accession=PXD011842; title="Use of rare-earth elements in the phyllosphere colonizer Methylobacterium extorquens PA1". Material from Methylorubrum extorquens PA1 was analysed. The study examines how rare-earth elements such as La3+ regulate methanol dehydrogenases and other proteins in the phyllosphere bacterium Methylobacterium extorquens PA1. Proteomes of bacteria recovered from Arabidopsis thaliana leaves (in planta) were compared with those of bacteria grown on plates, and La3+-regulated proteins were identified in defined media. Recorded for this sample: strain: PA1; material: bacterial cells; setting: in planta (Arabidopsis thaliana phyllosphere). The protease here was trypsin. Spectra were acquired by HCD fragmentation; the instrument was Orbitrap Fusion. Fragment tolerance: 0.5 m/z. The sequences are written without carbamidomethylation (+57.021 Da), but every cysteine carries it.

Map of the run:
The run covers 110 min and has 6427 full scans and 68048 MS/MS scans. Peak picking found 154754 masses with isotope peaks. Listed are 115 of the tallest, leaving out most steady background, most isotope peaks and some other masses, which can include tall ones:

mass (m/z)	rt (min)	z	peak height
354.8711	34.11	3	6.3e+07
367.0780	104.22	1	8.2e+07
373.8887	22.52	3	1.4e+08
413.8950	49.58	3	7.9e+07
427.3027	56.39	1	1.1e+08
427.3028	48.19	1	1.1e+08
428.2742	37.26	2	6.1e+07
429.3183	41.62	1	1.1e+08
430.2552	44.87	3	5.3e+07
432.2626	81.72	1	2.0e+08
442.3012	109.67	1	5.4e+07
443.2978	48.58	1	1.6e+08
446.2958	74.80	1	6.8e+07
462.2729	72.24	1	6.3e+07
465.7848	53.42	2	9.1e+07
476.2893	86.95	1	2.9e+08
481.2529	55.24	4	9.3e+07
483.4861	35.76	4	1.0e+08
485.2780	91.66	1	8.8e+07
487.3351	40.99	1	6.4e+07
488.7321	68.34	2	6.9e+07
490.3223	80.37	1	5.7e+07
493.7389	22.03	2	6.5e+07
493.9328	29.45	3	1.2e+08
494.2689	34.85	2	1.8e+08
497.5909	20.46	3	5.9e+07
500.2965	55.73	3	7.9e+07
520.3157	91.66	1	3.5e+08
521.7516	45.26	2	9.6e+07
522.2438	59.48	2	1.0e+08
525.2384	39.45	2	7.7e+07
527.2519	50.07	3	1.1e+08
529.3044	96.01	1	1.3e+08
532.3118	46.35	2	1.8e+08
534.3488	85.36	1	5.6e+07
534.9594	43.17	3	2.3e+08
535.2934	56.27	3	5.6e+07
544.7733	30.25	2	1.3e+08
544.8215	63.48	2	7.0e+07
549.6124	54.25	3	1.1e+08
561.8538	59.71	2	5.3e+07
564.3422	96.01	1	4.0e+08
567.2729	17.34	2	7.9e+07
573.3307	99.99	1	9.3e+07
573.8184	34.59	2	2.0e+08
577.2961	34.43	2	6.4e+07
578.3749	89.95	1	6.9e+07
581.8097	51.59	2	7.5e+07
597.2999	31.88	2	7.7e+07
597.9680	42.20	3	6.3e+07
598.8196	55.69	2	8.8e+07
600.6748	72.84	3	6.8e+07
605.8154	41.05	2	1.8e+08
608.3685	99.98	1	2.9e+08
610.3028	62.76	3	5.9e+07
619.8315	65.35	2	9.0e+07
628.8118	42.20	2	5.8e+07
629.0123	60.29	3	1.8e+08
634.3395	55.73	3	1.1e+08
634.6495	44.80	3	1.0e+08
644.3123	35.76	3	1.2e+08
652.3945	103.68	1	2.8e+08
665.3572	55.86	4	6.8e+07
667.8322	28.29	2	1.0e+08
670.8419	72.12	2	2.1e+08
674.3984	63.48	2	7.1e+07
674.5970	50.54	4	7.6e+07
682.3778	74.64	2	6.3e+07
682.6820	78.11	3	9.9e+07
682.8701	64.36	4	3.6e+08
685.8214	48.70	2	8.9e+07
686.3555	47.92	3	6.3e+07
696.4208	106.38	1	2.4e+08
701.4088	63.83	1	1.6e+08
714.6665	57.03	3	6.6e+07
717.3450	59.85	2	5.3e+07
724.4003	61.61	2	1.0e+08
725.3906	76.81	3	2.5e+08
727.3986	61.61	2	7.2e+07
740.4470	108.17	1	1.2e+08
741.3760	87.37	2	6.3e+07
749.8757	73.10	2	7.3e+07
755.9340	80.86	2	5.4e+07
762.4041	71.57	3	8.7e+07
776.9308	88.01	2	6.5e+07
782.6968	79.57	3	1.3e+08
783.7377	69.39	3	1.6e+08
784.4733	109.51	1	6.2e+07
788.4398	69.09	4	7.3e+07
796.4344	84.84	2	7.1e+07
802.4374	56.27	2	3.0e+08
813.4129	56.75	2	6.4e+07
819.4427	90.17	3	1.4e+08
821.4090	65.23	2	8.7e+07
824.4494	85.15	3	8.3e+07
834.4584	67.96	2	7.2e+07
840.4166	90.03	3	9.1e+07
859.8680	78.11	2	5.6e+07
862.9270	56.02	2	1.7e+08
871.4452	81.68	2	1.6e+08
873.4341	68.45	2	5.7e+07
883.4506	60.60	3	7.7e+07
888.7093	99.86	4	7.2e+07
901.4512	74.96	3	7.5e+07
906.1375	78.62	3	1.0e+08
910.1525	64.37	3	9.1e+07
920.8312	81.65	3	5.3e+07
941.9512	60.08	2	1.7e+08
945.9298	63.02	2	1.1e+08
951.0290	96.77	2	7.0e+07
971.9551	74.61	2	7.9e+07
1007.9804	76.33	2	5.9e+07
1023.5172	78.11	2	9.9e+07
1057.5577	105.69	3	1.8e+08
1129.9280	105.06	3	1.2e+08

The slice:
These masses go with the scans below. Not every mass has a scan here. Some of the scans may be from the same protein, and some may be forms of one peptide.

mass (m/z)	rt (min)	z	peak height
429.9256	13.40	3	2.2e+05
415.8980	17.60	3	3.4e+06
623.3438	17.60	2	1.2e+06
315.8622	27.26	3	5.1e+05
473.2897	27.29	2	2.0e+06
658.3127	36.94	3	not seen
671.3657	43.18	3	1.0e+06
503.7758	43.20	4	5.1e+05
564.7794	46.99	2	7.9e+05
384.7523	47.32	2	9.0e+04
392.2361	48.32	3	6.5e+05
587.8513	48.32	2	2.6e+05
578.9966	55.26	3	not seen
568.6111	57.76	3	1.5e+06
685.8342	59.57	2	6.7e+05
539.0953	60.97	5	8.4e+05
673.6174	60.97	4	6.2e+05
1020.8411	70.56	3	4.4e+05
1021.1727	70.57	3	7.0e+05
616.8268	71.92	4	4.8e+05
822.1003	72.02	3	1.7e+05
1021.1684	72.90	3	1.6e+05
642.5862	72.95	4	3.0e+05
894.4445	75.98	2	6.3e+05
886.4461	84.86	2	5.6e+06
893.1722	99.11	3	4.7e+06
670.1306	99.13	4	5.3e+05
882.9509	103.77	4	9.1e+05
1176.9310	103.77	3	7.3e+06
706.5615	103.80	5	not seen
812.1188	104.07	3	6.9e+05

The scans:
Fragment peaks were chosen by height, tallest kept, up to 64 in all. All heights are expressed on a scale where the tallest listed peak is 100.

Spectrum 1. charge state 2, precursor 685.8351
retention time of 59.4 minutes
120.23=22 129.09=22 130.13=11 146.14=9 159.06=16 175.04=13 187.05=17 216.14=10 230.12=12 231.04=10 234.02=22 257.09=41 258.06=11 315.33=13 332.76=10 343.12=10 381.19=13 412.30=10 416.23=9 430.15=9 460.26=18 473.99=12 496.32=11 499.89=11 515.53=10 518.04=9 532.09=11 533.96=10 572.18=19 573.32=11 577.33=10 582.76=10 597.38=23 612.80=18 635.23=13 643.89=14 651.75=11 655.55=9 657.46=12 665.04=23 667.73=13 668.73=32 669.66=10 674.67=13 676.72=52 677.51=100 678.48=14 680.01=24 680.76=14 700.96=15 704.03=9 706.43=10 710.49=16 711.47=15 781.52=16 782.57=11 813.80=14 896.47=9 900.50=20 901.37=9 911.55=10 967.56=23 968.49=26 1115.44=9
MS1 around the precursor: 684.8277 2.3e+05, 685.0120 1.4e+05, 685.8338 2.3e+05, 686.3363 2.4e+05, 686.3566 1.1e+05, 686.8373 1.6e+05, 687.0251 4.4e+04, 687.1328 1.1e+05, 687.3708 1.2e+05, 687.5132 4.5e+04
Best candidate: AGQFGEAITDFSK - 99%
Source protein: Tetratricopeptide repeat protein (KEC54_11290, A0AAX3WKN8, Methylorubrum extorquens)
Peak labels:
381.19	y3 +FSK
496.32	y4 +D
597.38	y5 +T
710.49	y6 +I
781.52	y7 +A
967.56	y9 +GE
129.09	b2 +AG
257.09	b3 +Q
676.72	precursor-H2O++
120.23	Imm-F

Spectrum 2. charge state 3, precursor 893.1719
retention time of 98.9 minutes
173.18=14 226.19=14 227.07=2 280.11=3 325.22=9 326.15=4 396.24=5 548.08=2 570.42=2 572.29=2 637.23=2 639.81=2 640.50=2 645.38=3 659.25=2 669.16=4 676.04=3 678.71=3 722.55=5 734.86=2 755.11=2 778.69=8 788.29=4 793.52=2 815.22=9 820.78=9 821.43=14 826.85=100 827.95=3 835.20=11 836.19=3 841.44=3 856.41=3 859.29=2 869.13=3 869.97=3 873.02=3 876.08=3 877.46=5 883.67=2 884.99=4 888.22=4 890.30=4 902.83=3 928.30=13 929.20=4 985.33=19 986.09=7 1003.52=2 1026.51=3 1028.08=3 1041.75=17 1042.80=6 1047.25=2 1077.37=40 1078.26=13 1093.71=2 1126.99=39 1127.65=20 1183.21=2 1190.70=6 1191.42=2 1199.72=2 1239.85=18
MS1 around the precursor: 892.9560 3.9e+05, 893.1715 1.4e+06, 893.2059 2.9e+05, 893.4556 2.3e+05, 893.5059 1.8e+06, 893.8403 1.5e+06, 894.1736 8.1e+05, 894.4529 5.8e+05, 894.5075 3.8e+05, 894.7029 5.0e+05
Best candidate: TVPQVALNWLLSRPTVCNIVIGAR - 98%
Source protein: Aldo/keto reductase (BK022_13730, A0A1S1P582, Methylorubrum extorquens)
Peak labels:
1199.72	y11
778.69	y14++ +LSR
835.20	y15++ +L
928.30	y16++ +W
985.33	y17++ +N
1041.75	y18++ +L
1077.37	y19++ +A
1126.99	y20++ +V
1190.70	y21++ +Q
826.85	y22+++ +P
280.11	b3-H2O
173.18	a2

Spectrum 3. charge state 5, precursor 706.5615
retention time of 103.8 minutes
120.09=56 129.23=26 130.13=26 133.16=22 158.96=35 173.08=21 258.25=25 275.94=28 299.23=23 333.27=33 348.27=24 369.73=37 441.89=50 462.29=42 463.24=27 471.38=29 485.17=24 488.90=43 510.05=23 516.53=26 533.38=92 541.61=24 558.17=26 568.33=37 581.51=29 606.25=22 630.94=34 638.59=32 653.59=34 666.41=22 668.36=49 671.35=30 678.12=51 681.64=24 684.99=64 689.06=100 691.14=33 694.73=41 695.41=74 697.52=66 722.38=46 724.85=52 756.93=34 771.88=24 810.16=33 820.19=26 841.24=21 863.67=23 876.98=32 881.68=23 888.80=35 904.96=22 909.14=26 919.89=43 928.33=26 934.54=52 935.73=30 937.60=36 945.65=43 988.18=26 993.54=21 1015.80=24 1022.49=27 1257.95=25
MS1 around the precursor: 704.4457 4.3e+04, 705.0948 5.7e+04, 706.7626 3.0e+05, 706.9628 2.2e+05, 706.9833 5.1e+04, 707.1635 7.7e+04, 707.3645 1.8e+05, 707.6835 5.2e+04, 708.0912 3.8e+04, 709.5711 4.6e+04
Best candidate: SGLKVPVLSLGTATFGGTDAFFQNWGSTGVAEASR - 90%
Source protein: Aldo/keto reductase (BK022_13730, A0A1S1P582, Methylorubrum extorquens)
Peak labels:
333.27	y3 +ASR
462.29	y4 +E
533.38	y5 +A
934.54	y10
258.25	b3 +SGL
485.17	b5 +KV
681.64	b7 +PV
881.68	b9 +LS
863.67	b9-H2O
928.33	b20-H2O++
120.09	Imm-F
158.96	Imm-W
935.73	y10 iso1

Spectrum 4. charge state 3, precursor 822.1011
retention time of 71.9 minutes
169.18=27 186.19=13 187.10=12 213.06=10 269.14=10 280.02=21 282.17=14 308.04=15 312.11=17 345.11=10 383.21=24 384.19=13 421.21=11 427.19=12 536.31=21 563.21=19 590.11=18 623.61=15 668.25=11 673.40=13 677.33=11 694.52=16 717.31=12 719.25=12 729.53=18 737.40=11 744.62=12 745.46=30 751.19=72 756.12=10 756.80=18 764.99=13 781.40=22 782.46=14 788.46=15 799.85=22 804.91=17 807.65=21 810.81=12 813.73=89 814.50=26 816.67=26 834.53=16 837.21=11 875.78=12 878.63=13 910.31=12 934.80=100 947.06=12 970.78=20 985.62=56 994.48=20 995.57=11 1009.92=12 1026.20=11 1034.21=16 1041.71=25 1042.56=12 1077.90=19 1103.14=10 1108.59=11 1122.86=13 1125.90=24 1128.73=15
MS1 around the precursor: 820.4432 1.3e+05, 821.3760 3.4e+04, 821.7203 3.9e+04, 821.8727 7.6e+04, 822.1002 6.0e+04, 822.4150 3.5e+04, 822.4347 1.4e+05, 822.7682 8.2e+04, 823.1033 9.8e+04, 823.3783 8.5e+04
Best candidate: DVPALTPGDAASLKPGTVLFSDHR - 90%
Source protein: Uncharacterized protein (BK022_18835, A0A1S1P4F2, Methylorubrum extorquens)
Peak labels:
427.19	y3 +DHR
1128.73	y10
799.85	y15++
934.80	y18++ +PGD
1041.71	y20++ +LT
1125.90	y22++ +PA
383.21	b4
751.19	b8
717.31	b15++
312.11	y2 or b3

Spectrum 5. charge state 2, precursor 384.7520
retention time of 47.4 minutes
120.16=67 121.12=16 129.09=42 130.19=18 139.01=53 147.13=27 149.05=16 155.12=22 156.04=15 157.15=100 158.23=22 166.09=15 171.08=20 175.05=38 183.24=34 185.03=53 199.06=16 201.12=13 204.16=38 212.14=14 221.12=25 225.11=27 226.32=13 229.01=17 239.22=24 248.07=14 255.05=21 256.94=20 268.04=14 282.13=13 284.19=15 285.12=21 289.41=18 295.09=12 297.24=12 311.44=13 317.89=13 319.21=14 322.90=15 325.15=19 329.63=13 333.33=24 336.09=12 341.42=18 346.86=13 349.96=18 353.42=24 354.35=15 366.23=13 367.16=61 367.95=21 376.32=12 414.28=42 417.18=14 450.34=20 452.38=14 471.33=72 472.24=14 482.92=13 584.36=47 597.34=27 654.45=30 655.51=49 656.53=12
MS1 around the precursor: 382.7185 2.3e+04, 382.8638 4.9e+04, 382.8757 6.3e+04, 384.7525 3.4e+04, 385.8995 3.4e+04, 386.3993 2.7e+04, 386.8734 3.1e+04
Best candidate: LALGPIGK - 95%
Source protein: Formyl transferase (KEC54_06055, A0AAX3WKS8, Methylorubrum extorquens)
Peak labels:
147.13	y1 +K
204.16	y2 +G
414.28	y4 +PI
471.33	y5 +G
584.36	y6 +L
655.51	y7 +A
185.03	b2 +LA
452.38	b5 +LGP
129.09	y1-H2O
157.15	a2
472.24	y5 iso1
656.53	y7 iso1

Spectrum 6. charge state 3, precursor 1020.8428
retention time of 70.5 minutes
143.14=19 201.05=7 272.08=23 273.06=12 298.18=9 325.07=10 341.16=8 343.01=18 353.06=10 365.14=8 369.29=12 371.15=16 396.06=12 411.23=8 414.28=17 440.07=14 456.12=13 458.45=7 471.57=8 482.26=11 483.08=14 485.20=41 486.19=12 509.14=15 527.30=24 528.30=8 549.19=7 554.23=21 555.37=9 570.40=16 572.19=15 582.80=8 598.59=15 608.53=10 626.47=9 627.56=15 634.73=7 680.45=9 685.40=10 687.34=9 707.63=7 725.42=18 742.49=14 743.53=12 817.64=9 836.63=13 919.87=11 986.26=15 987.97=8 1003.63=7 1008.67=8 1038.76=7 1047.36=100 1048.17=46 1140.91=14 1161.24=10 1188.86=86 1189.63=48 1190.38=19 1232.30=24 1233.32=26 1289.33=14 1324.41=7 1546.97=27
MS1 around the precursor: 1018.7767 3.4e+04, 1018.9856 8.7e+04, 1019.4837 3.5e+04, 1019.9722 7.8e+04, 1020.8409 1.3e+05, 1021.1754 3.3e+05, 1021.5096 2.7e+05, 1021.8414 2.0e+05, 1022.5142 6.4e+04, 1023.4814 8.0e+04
Best candidate: AAEAAALSPWPGYTEPDYTQTVNGVAKPR - 90%
Source protein: Uncharacterized protein (BK022_18835, A0A1S1P4F2, Methylorubrum extorquens)
Peak labels:
201.05	y3++ +KPR
570.40	y5 +VA
627.56	y6 +G
371.15	y7++ +N
1047.36	y19++
1188.86	y21++ +PW
1232.30	y22++ +S
1324.41	y24++ +AL
143.14	b2 +AA
343.01	b4 +EA
414.28	b5 +A
485.20	b6 +A
685.40	b8 +LS
325.07	b4-H2O
272.08	b3 or y2
486.19	b6 iso1

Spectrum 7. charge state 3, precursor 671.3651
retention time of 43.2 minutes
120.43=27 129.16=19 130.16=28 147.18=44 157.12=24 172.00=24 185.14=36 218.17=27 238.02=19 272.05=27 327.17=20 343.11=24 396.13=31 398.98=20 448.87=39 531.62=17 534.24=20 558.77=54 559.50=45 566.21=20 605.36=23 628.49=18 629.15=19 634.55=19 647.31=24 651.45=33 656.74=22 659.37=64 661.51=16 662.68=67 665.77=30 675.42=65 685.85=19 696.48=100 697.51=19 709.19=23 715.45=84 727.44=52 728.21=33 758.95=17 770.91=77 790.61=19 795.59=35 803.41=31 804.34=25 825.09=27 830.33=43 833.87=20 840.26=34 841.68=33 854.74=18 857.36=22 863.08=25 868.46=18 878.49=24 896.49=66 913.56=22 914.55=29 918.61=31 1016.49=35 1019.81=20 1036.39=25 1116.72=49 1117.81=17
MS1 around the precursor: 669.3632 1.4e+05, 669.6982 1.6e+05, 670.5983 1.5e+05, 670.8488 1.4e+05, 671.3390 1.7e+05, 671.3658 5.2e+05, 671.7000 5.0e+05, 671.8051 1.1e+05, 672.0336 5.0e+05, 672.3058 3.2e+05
Best candidate: RLEPAEVTPTKDPAAAFAK - 99%
Source protein: Uncharacterized protein (BK022_18835, A0A1S1P4F2, Methylorubrum extorquens)
Peak labels:
147.18	y1 +K
218.17	y2 +A
675.42	y7
790.61	y8 +D
918.61	y9 +K
1116.72	y11 +PT
558.77	y11++
758.95	y15++
696.48	b6
795.59	b7 +V
896.49	b8 +T
448.87	b8++
130.16	y1-NH3
863.08	y17-H2O++
878.49	b8-H2O
709.19	b13-H2O++
129.16	a1 or y1-H2O
665.77	precursor-H2O+++
697.51	b6 iso1
1117.81	y11 iso1

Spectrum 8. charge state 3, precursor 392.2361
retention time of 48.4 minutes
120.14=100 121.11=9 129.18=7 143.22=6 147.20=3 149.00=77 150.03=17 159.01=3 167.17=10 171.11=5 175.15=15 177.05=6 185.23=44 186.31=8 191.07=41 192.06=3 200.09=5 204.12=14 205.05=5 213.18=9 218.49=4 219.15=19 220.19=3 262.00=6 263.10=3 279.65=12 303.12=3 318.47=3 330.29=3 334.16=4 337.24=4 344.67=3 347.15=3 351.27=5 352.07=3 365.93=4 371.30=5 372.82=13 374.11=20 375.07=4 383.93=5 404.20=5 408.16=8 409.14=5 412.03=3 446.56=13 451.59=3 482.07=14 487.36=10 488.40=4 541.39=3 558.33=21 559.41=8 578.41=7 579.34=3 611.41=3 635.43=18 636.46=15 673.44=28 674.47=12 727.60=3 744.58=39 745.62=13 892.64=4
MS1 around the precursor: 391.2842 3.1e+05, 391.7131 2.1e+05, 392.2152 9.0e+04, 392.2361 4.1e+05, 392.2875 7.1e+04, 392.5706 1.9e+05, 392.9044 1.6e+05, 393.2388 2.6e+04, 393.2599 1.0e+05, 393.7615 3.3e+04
Best candidate: IVAFADALAKR - 99%
Source protein: Uncharacterized protein (BK022_18835, A0A1S1P4F2, Methylorubrum extorquens)
Peak labels:
175.15	y1 +R
487.36	y4 +LAK
558.33	y5 +A
279.65	y5++
673.44	y6 +D
337.24	y6++
744.58	y7 +A
372.82	y7++
446.56	y8++ +F
482.07	y9++ +A
213.18	b2 +IV
344.67	b7++
541.39	y5-NH3
185.23	a2
120.14	Imm-F
488.40	y4 iso1
559.41	y5 iso1
674.47	y6 iso1
745.62	y7 iso1

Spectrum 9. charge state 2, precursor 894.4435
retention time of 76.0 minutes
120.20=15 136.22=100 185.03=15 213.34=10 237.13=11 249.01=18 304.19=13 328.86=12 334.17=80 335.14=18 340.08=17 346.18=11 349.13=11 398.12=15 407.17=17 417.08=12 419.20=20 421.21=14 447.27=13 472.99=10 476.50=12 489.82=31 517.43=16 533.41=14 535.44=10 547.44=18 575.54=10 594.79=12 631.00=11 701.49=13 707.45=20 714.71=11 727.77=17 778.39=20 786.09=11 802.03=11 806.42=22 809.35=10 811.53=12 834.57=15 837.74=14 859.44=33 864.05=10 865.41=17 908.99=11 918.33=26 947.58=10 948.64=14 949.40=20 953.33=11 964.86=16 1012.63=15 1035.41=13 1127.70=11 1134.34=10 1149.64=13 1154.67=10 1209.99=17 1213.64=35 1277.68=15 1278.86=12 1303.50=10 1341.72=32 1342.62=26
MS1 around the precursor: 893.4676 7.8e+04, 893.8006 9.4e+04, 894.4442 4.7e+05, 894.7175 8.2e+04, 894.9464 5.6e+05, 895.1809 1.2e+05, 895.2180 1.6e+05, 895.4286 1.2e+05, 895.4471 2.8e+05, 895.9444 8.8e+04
Best candidate: IGYIGASNFSGWQLM(ox)K - 99%
Source protein: Aldo/keto reductase (BK022_13730, A0A1S1P582, Methylorubrum extorquens)
Peak labels:
407.17	y3 +LM(ox)K
535.44	y4 +Q
778.39	y6 +GW
865.41	y7 +S
1012.63	y8 +F
1213.64	y10 +SN
1341.72	y12 +GA
809.35	y14++ +YI
334.17	b3 +IGY
447.27	b4 +I
419.20	a4
120.20	Imm-F
136.22	Imm-Y
1342.62	y12 iso1

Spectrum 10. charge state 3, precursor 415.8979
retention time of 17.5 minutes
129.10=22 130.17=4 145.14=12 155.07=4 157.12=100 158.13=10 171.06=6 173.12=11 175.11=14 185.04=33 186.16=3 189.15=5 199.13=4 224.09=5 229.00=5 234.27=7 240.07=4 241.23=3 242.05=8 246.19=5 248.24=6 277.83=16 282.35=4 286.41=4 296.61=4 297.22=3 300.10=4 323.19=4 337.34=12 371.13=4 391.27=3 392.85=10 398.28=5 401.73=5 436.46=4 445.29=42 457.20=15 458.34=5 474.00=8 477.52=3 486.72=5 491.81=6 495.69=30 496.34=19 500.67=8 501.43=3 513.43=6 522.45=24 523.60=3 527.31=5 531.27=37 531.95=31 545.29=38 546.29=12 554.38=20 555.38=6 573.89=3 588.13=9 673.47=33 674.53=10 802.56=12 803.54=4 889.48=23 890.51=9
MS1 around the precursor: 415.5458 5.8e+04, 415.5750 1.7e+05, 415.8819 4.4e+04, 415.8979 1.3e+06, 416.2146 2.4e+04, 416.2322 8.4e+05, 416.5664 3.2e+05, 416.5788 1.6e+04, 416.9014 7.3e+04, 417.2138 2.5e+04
Best candidate: ALATSEKEGLAR - 99%
Source protein: Aldo/keto reductase (BK022_13730, A0A1S1P582, Methylorubrum extorquens)
Peak labels:
175.11	y1 +R
246.19	y2 +A
545.29	y5 +EGL
673.47	y6 +K
337.34	y6++
802.56	y7 +E
401.73	y7++
889.48	y8 +S
445.29	y8++
495.69	y9++ +T
531.27	y10++ +A
588.13	y11++ +L
185.04	b2 +AL
500.67	b10++
398.28	y4-H2O
522.45	y10-H2O++
157.12	a2 or y1-H2O
546.29	y5 iso1
674.53	y6 iso1
803.54	y7 iso1
890.51	y8 iso1

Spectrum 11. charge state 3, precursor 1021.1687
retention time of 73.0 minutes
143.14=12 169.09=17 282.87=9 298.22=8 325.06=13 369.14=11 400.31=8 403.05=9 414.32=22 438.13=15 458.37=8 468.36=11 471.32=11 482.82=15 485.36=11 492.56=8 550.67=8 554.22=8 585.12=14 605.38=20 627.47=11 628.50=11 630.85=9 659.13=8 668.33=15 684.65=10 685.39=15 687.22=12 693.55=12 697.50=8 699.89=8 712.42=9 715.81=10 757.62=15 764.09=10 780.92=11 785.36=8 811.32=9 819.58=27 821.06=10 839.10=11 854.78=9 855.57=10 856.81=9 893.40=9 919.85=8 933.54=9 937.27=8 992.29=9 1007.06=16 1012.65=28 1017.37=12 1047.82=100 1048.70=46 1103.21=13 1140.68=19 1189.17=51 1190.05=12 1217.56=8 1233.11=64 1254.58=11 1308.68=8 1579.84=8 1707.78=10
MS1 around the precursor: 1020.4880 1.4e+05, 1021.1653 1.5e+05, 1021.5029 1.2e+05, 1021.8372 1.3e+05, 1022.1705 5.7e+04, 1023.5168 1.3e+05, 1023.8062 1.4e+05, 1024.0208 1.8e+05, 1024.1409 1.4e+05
Relative to scan 6, this peptide measures about 0.98 Da heavier. Shared peaks include that scan's b2, b5, b6, b8, y6, y19++ and y21++.
Best candidate: AAEAAALSPWPGYTEPDYTQTVN(deam)GVAKPR - 80%; AAEAAALSPWPGYTEPDYTQ(deam)TVNGVAKPR - 5%
Source protein: Uncharacterized protein (BK022_18835, A0A1S1P4F2, Methylorubrum extorquens)
Peak labels for the first candidate:
400.31	y3 +KPR
471.32	y4 +A
627.47	y6 +GV
1047.82	y19++
1140.68	y20++ +W
1189.17	y21++ +P
143.14	b2 +AA
414.32	b5 +EAA
485.36	b6 +A
685.39	b8 +LS
325.06	b4-H2O
855.57	b17-H2O++

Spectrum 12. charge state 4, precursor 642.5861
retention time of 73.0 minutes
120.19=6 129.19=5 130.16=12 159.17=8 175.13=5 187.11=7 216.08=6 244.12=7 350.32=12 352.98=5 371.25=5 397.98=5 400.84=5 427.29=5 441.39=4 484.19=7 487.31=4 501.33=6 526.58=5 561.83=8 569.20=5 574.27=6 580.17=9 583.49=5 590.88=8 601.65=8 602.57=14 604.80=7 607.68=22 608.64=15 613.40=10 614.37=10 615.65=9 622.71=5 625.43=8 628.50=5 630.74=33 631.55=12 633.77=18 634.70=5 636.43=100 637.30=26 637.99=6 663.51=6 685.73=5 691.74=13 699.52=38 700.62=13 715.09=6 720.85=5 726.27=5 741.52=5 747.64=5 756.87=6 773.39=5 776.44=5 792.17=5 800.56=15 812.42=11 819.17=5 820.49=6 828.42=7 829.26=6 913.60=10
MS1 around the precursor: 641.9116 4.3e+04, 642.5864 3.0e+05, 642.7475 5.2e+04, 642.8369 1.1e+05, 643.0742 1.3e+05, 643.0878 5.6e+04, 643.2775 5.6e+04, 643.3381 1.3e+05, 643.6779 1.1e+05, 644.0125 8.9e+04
Best candidate: NEEQLKQNLGAVGWSLTPDQIAR - 99%
Source protein: Aldo/keto reductase (BK022_13730, A0A1S1P582, Methylorubrum extorquens)
Peak labels:
175.13	y1 +R
487.31	y4 +QIA
602.57	y5 +D
699.52	y6 +P
350.32	y6++
800.56	y7 +T
400.84	y7++
913.60	y8 +L
244.12	b2 +NE
501.33	b4 +EQ
614.37	b5 +L
691.74	b13++
613.40	b11++ or y11-H2O++
159.17	Imm-W
700.62	y6 iso1

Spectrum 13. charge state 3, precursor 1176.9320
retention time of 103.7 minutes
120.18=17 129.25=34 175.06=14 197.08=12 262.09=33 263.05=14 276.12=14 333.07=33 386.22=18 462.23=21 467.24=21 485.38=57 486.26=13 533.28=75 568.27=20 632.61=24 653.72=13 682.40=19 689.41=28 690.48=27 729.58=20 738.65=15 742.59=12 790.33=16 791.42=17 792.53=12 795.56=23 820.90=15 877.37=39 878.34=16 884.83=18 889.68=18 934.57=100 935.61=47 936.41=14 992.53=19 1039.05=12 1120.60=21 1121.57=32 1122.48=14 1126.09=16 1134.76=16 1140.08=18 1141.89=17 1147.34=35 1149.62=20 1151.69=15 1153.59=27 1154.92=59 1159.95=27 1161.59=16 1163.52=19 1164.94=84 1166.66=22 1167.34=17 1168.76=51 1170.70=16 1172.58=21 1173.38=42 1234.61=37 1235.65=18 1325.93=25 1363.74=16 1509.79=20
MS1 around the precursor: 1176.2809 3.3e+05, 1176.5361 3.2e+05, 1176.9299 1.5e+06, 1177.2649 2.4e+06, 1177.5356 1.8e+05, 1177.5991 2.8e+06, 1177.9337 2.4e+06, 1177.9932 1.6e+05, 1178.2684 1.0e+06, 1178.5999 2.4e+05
Same neutral mass as scan 3, at another charge and at about the same time. The peaks in common include that scan's b5, y3, y4, y5 and y10.
Best candidate: SGLKVPVLSLGTATFGGTDAFFQNWGSTGVAEASR - 90%
Source protein: Aldo/keto reductase (BK022_13730, A0A1S1P582, Methylorubrum extorquens)
Peak labels:
175.06	y1 +R
262.09	y2 +S
333.07	y3 +A
462.23	y4 +E
533.28	y5 +A
632.61	y6 +V
689.41	y7 +G
790.33	y8 +T
877.37	y9 +S
934.57	y10 +G
1120.60	y11 +W
1234.61	y12 +N
1509.79	y14 +FQ
1153.59	y22++
386.22	b4
485.38	b5 +V
467.24	b5-H2O
1134.76	b12-H2O
120.18	Imm-F
486.26	b5 iso1
878.34	y9 iso1
935.61	y10 iso1
1235.65	y12 iso1

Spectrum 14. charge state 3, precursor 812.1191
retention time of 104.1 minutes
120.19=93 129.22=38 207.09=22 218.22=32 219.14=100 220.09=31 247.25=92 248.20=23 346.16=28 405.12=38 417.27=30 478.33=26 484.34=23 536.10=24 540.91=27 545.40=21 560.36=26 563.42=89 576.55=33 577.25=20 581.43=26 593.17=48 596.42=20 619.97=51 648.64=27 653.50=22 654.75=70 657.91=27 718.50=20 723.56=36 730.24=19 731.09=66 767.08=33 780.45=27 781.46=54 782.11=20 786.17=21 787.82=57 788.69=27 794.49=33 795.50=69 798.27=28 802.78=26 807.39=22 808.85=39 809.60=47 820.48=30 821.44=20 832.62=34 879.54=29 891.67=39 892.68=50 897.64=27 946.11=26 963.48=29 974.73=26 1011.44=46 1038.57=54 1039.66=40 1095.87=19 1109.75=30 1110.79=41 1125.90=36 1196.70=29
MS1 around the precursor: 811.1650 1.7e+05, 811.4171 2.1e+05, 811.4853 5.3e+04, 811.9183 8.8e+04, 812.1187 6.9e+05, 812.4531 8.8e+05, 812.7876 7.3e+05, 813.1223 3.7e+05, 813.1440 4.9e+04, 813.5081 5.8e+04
Best candidate: FVVAKPPSAIDLSAFANLDFLAK - 99%
Source protein: Uncharacterized protein (BK022_18835, A0A1S1P4F2, Methylorubrum extorquens)
Peak labels:
218.22	y2 +AK
478.33	y4 +FL
593.17	y5 +D
820.48	y7 +NL
891.67	y8 +A
1038.57	y9 +F
1109.75	y10 +A
1196.70	y11 +S
730.24	y21+++
247.25	b2 +FV
346.16	b3 +V
417.27	b4 +A
545.40	b5 +K
897.64	b9
1125.90	b11 +ID
563.42	b11++
619.97	b12++ +L
129.22	y1-H2O
879.54	b9-H2O
219.14	a2
120.19	Imm-F
821.44	y7 iso1
1039.66	y9 iso1

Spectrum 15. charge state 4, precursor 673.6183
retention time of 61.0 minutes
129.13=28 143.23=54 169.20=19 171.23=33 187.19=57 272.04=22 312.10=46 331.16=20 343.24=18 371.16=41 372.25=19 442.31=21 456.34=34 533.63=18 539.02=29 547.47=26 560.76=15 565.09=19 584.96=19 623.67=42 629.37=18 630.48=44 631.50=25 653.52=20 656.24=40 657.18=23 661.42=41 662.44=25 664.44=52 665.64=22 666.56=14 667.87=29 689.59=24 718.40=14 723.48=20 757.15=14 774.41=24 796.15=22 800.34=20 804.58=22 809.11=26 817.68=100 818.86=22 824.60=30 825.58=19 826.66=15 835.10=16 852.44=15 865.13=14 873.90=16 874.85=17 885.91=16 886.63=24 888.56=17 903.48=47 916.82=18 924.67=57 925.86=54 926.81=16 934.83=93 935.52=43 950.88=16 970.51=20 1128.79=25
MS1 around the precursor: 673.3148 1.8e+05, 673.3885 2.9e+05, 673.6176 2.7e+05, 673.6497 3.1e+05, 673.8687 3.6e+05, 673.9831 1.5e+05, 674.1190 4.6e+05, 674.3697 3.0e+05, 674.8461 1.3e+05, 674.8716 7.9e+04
Relative to scan 4, the neutral mass is about 227.16 Da heavier. Shared peaks include scan 4's y10, y15++ and y18++.
Best candidate: VKDVPALTPGDAASLKPGTVLFSDHR - 99%
Source protein: Uncharacterized protein (BK022_18835, A0A1S1P4F2, Methylorubrum extorquens)
Peak labels:
312.10	y2 +HR
661.42	y5 +FSD
774.41	y6 +L
1128.79	y10
565.09	y10++
800.34	y15++
885.91	y17++ +GD
934.83	y18++ +P
623.67	y18+++
865.13	y25+++
343.24	b3 +VKD
442.31	b4 +V
723.48	b7 +PAL
824.60	b8 +T
547.47	b11++ +PGD
718.40	b15++
825.58	b8 iso1

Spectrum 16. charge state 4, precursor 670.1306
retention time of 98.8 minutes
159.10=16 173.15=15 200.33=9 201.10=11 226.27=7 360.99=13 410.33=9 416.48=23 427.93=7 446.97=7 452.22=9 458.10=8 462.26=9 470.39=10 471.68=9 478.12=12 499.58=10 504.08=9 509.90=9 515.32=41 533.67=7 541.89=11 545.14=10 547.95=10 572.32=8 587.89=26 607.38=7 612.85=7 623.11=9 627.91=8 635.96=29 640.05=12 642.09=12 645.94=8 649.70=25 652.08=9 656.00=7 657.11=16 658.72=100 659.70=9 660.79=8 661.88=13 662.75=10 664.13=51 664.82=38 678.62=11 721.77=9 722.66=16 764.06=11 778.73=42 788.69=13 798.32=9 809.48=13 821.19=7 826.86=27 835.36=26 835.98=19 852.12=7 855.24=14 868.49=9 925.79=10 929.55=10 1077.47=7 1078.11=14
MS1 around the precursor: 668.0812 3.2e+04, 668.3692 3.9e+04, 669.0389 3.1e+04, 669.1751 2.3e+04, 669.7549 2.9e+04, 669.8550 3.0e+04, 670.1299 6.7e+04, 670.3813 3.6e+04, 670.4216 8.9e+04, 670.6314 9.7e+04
The same neutral mass as scan 2, at another charge and at about the same time. Shared peaks include scan 2's y14++, y15++ and y19++.
Best candidate: TVPQVALNWLLSRPTVCNIVIGAR - 99%
Source protein: Aldo/keto reductase (BK022_13730, A0A1S1P582, Methylorubrum extorquens)
Peak labels:
416.48	y4
515.32	y5 +V
678.62	y12++
721.77	y13++ +S
778.73	y14++ +L
835.36	y15++ +L
1077.47	y19++
201.10	b2 +TV
661.88	b12++
788.69	b14++ +RP
173.15	a2
159.10	Imm-W

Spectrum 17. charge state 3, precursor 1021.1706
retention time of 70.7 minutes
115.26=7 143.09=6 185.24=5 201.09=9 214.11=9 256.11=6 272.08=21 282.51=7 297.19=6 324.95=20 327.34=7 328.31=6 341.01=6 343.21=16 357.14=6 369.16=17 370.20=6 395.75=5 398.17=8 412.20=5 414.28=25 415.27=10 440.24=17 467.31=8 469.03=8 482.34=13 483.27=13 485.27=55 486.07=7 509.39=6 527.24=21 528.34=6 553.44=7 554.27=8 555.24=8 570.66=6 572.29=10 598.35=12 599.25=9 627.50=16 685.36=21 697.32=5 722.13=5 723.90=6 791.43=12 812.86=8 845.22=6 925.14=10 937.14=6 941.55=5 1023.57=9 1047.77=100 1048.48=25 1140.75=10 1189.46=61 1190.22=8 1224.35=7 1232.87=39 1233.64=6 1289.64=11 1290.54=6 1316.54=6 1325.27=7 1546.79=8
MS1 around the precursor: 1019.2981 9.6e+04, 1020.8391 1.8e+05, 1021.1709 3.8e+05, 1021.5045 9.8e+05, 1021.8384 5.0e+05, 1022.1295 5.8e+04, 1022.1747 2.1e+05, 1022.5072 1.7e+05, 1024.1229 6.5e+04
Relative to scan 6, the neutral mass is about 0.98 Da heavier. Shared peaks include scan 6's b2, b4, b5, b6, b8, y6 and y19++.
Best candidate: AAEAAALSPWPGYTEPDYTQTVN(deam)GVAKPR - 65%; AAEAAALSPWPGYTEPDYTQ(deam)TVNGVAKPR - 25%; other - 10%
Source protein: Uncharacterized protein (BK022_18835, A0A1S1P4F2, Methylorubrum extorquens)
Peak labels for the first candidate:
627.50	y6
1546.79	y14
1047.77	y19++
1140.75	y20++ +W
1189.46	y21++ +P
1232.87	y22++ +S
143.09	b2 +AA
343.21	b4 +EA
414.28	b5 +A
485.27	b6 +A
598.35	b7 +L
685.36	b8 +S
467.31	b6-H2O
937.14	b18-H2O++
115.26	a2
272.08	b3 or y2
486.07	b6 iso1

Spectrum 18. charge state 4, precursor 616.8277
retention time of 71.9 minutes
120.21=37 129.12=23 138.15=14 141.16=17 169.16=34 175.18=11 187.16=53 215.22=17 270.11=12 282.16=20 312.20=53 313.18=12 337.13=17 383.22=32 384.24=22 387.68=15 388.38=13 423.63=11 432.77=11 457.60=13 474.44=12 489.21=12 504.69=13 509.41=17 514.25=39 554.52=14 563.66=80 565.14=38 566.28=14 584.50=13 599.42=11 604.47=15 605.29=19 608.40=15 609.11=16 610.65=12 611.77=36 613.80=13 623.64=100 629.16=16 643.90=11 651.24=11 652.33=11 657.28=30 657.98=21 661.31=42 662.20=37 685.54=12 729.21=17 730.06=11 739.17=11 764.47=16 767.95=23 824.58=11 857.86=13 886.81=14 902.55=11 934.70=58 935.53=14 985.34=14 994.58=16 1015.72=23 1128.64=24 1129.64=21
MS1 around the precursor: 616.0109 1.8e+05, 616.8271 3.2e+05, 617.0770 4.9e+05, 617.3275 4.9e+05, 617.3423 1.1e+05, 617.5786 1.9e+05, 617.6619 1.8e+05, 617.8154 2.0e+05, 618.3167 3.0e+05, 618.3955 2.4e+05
Same neutral mass as scan 4, in a different charge state and at about the same time. Recurring here: scan 4's b4, y10 and y18++.
Best candidate: DVPALTPGDAASLKPGTVLFSDHR - 99%
Source protein: Uncharacterized protein (BK022_18835, A0A1S1P4F2, Methylorubrum extorquens)
Peak labels:
175.18	y1 +R
514.25	y4 +SDH
661.31	y5 +F
387.68	y6++ +L
1128.64	y10
685.54	y12++ +LK
457.60	y12+++
729.21	y13++ +S
764.47	y14++ +A
934.70	y18++
623.64	y18+++
985.34	y19++ +T
657.28	y19+++
215.22	b2 +DV
383.22	b4 +PA
605.29	b13++
902.55	b19++
187.16	a2
312.20	y2 or b3
120.21	Imm-F
1129.64	y10 iso1

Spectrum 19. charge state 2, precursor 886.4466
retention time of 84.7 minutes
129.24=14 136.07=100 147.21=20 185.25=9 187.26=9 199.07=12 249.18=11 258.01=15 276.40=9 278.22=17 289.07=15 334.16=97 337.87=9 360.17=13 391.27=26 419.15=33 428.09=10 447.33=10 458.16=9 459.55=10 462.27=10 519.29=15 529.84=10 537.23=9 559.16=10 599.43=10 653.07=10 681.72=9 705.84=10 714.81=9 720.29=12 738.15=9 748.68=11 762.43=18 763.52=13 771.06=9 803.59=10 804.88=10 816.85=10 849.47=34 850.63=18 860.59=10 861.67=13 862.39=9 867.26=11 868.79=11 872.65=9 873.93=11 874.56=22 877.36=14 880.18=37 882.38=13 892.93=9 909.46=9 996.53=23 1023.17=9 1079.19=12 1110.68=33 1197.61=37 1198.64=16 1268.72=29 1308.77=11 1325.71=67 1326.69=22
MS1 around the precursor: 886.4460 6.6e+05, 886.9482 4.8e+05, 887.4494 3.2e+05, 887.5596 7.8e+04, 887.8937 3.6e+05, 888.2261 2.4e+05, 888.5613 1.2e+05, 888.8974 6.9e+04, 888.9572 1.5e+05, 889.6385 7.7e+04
Relative to scan 9, the neutral mass is about 15.99 Da lighter. Recurring here: that scan's b3 and b4. Moved by the same mass: scan 9's y3 to 391.27, y4 to 519.29, y6 to 762.43, y7 to 849.47, y8 to 996.53.
Best candidate: IGYIGASNFSGWQLMK - 99%
Source protein: Aldo/keto reductase (BK022_13730, A0A1S1P582, Methylorubrum extorquens)
Peak labels:
147.21	y1 +K
278.22	y2 +M
391.27	y3 +L
519.29	y4 +Q
762.43	y6 +GW
849.47	y7 +S
996.53	y8 +F
1110.68	y9 +N
1197.61	y10 +S
599.43	y10++
1268.72	y11 +A
1325.71	y12 +G
334.16	b3 +IGY
447.33	b4 +I
877.36	precursor-H2O++
136.07	Imm-Y
850.63	y7 iso1
1198.64	y10 iso1
1326.69	y12 iso1

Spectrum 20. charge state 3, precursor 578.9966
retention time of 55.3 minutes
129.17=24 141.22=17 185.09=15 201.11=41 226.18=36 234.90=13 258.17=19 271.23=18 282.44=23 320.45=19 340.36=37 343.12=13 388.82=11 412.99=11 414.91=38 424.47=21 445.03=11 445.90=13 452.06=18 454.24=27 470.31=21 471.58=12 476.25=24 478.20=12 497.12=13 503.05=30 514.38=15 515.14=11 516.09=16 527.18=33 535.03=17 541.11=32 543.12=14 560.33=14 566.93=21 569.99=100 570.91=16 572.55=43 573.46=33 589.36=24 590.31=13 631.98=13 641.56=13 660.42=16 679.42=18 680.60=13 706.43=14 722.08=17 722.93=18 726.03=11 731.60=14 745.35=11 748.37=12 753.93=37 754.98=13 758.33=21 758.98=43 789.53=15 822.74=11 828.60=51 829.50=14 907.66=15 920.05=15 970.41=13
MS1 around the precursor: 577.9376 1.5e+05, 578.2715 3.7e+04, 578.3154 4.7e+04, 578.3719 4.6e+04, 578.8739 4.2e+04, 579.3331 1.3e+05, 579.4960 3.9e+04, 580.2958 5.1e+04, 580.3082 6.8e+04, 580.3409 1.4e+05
Best candidate: DLPKDLPKPAALVSDR - 99%
Source protein: Uncharacterized protein (BK022_18835, A0A1S1P4F2, Methylorubrum extorquens)
Peak labels:
476.25	y4
589.36	y5 +L
660.42	y6 +A
731.60	y7 +A
828.60	y8 +P
414.91	y8++
527.18	y10++ +PK
641.56	y12++ +DL
753.93	y14++ +PK
541.11	y15+++ +L
907.66	b8
201.11	a2
454.24	b4 or b8++
503.05	b9++ or y14+++
829.50	y8 iso1

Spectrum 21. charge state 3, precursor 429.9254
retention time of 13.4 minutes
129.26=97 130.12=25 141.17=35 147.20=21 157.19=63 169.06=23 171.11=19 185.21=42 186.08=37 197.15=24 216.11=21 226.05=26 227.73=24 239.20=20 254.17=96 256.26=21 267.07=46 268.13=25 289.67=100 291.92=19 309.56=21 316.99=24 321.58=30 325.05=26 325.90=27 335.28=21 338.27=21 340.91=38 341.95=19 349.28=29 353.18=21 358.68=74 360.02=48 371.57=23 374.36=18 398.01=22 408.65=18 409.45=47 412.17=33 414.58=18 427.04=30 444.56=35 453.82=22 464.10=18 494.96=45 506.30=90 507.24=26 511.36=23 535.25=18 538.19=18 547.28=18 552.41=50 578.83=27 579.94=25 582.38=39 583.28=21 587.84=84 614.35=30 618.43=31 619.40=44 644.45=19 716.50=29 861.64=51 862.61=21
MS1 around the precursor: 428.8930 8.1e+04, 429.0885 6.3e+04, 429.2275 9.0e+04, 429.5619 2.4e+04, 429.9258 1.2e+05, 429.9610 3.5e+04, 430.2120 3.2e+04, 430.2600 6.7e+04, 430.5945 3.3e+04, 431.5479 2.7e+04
Best candidate: LANKLELGSSKK - 99%
Source protein: Uncharacterized protein (BK022_18835, A0A1S1P4F2, Methylorubrum extorquens)
Peak labels:
147.20	y1 +K
506.30	y5
619.40	y6 +L
861.64	y8 +LE
552.41	y10++ +NK
587.84	y11++ +A
185.21	b2 +LA
335.28	b6++
464.10	b9++ +LGS
157.19	a2
862.61	y8 iso1

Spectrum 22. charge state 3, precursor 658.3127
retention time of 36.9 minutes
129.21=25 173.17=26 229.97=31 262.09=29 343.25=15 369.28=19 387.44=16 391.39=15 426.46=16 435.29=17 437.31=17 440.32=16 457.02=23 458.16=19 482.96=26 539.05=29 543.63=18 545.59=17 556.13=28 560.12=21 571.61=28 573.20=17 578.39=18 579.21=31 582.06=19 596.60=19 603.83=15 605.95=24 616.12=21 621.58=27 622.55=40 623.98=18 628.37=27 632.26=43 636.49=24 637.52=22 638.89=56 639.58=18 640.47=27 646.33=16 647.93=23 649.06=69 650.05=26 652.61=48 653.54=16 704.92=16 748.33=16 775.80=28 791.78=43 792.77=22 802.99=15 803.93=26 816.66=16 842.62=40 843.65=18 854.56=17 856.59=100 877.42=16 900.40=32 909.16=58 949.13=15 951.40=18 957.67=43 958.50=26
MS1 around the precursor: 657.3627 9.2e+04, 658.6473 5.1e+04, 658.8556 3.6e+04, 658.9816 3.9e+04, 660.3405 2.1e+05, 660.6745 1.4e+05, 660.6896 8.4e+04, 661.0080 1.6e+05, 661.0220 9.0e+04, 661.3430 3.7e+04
Best candidate: RPDRPWCGAGGVCIESR - 99%
Source protein: Uncharacterized protein (BK022_18835, A0A1S1P4F2, Methylorubrum extorquens)
Peak labels:
262.09	y2 +SR
391.39	y3 +E
877.42	y8
802.99	y14++
909.16	y16++ +PD
369.28	b3 +RPD
622.55	b5 +RP
605.95	b11++
791.78	b14++ +VCI
856.59	b15++ +E
900.40	b16++ +S
951.40	b7-NH3
129.21	a1
646.33	y5-H2O or b12-H2O++
652.61	precursor-H2O+++

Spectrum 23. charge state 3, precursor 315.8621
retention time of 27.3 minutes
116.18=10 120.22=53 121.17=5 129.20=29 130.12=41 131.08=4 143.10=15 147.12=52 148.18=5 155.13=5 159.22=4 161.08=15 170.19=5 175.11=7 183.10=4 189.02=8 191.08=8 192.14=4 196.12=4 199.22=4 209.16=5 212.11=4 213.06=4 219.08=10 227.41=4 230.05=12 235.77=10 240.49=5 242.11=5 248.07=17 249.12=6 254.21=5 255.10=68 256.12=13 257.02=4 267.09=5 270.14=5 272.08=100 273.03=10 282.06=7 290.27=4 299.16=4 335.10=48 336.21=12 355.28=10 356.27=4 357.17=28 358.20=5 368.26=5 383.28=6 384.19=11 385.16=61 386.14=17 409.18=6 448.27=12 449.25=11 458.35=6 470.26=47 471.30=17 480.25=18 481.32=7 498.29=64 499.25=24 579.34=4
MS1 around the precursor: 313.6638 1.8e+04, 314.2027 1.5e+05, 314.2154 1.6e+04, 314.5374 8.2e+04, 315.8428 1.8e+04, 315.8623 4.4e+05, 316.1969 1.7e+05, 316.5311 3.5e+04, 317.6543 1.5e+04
Best candidate: DRLLISTK - 99%
Source protein: Aldo/keto reductase (BK022_13730, A0A1S1P582, Methylorubrum extorquens)
Peak labels:
147.12	y1 +K
248.07	y2 +T
335.10	y3 +S
448.27	y4 +I
272.08	b2 +DR
385.16	b3 +L
498.29	b4 +L
255.10	b2-NH3
480.25	b4-H2O
357.17	a3
386.14	b3 iso1
481.32	b4-H2O iso1
499.25	b4 iso1

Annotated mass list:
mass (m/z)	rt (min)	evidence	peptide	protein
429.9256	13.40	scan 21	LANKLELGSSKK	Uncharacterized protein (A0A1S1P4F2)
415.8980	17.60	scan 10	ALATSEKEGLAR	Aldo/keto reductase (A0A1S1P582)
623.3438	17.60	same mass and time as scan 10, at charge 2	ALATSEKEGLAR	Aldo/keto reductase (A0A1S1P582)
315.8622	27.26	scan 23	DRLLISTK	Aldo/keto reductase (A0A1S1P582)
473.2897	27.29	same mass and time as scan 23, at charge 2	DRLLISTK	Aldo/keto reductase (A0A1S1P582)
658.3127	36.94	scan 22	RPDRPWCGAGGVCIESR	Uncharacterized protein (A0A1S1P4F2)
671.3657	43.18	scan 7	RLEPAEVTPTKDPAAAFAK	Uncharacterized protein (A0A1S1P4F2)
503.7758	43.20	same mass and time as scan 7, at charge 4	RLEPAEVTPTKDPAAAFAK	Uncharacterized protein (A0A1S1P4F2)
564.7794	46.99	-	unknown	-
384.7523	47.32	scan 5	LALGPIGK	Formyl transferase (A0AAX3WKS8)
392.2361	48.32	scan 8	IVAFADALAKR	Uncharacterized protein (A0A1S1P4F2)
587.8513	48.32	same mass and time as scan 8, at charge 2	IVAFADALAKR	Uncharacterized protein (A0A1S1P4F2)
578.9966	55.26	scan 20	DLPKDLPKPAALVSDR	Uncharacterized protein (A0A1S1P4F2)
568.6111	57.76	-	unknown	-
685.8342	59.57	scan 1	AGQFGEAITDFSK	Tetratricopeptide repeat protein (A0AAX3WKN8)
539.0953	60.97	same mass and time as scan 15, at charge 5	VKDVPALTPGDAASLKPGTVLFSDHR	Uncharacterized protein (A0A1S1P4F2)
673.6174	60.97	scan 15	VKDVPALTPGDAASLKPGTVLFSDHR	Uncharacterized protein (A0A1S1P4F2)
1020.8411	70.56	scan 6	AAEAAALSPWPGYTEPDYTQTVNGVAKPR	Uncharacterized protein (A0A1S1P4F2)
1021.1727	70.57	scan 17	AAEAAALSPWPGYTEPDYTQTVN(deam)GVAKPR (site uncertain)	Uncharacterized protein (A0A1S1P4F2)
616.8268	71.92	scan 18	DVPALTPGDAASLKPGTVLFSDHR	Uncharacterized protein (A0A1S1P4F2)
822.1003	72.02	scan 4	DVPALTPGDAASLKPGTVLFSDHR	Uncharacterized protein (A0A1S1P4F2)
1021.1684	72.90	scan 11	AAEAAALSPWPGYTEPDYTQTVN(deam)GVAKPR (site uncertain)	Uncharacterized protein (A0A1S1P4F2)
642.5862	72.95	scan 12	NEEQLKQNLGAVGWSLTPDQIAR	Aldo/keto reductase (A0A1S1P582)
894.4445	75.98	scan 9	IGYIGASNFSGWQLM(ox)K	Aldo/keto reductase (A0A1S1P582)
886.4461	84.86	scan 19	IGYIGASNFSGWQLMK	Aldo/keto reductase (A0A1S1P582)
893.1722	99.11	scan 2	TVPQVALNWLLSRPTVCNIVIGAR	Aldo/keto reductase (A0A1S1P582)
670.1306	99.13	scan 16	TVPQVALNWLLSRPTVCNIVIGAR	Aldo/keto reductase (A0A1S1P582)
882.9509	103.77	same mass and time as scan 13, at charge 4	SGLKVPVLSLGTATFGGTDAFFQNWGSTGVAEASR	Aldo/keto reductase (A0A1S1P582)
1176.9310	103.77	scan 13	SGLKVPVLSLGTATFGGTDAFFQNWGSTGVAEASR	Aldo/keto reductase (A0A1S1P582)
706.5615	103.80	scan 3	SGLKVPVLSLGTATFGGTDAFFQNWGSTGVAEASR	Aldo/keto reductase (A0A1S1P582)
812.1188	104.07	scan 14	FVVAKPPSAIDLSAFANLDFLAK	Uncharacterized protein (A0A1S1P4F2)

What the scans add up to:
- Scans 2, 3, 9, 10, 12, 13, 16, 19 and 23: 6 peptides of Aldo/keto reductase (BK022_13730, A0A1S1P582, Methylorubrum extorquens). These scans cover residues 9-43, 80-87, 152-179 and 269-315 of its 344 residues.
- Scans 4, 6, 7, 8, 11, 14, 15, 17, 18, 20, 21 and 22: 9 peptides of Uncharacterized protein (BK022_18835, A0A1S1P4F2, Methylorubrum extorquens). These scans cover residues 31-72, 94-122, 135-157, 166-201, 214-225 and 351-361 of its 361 residues.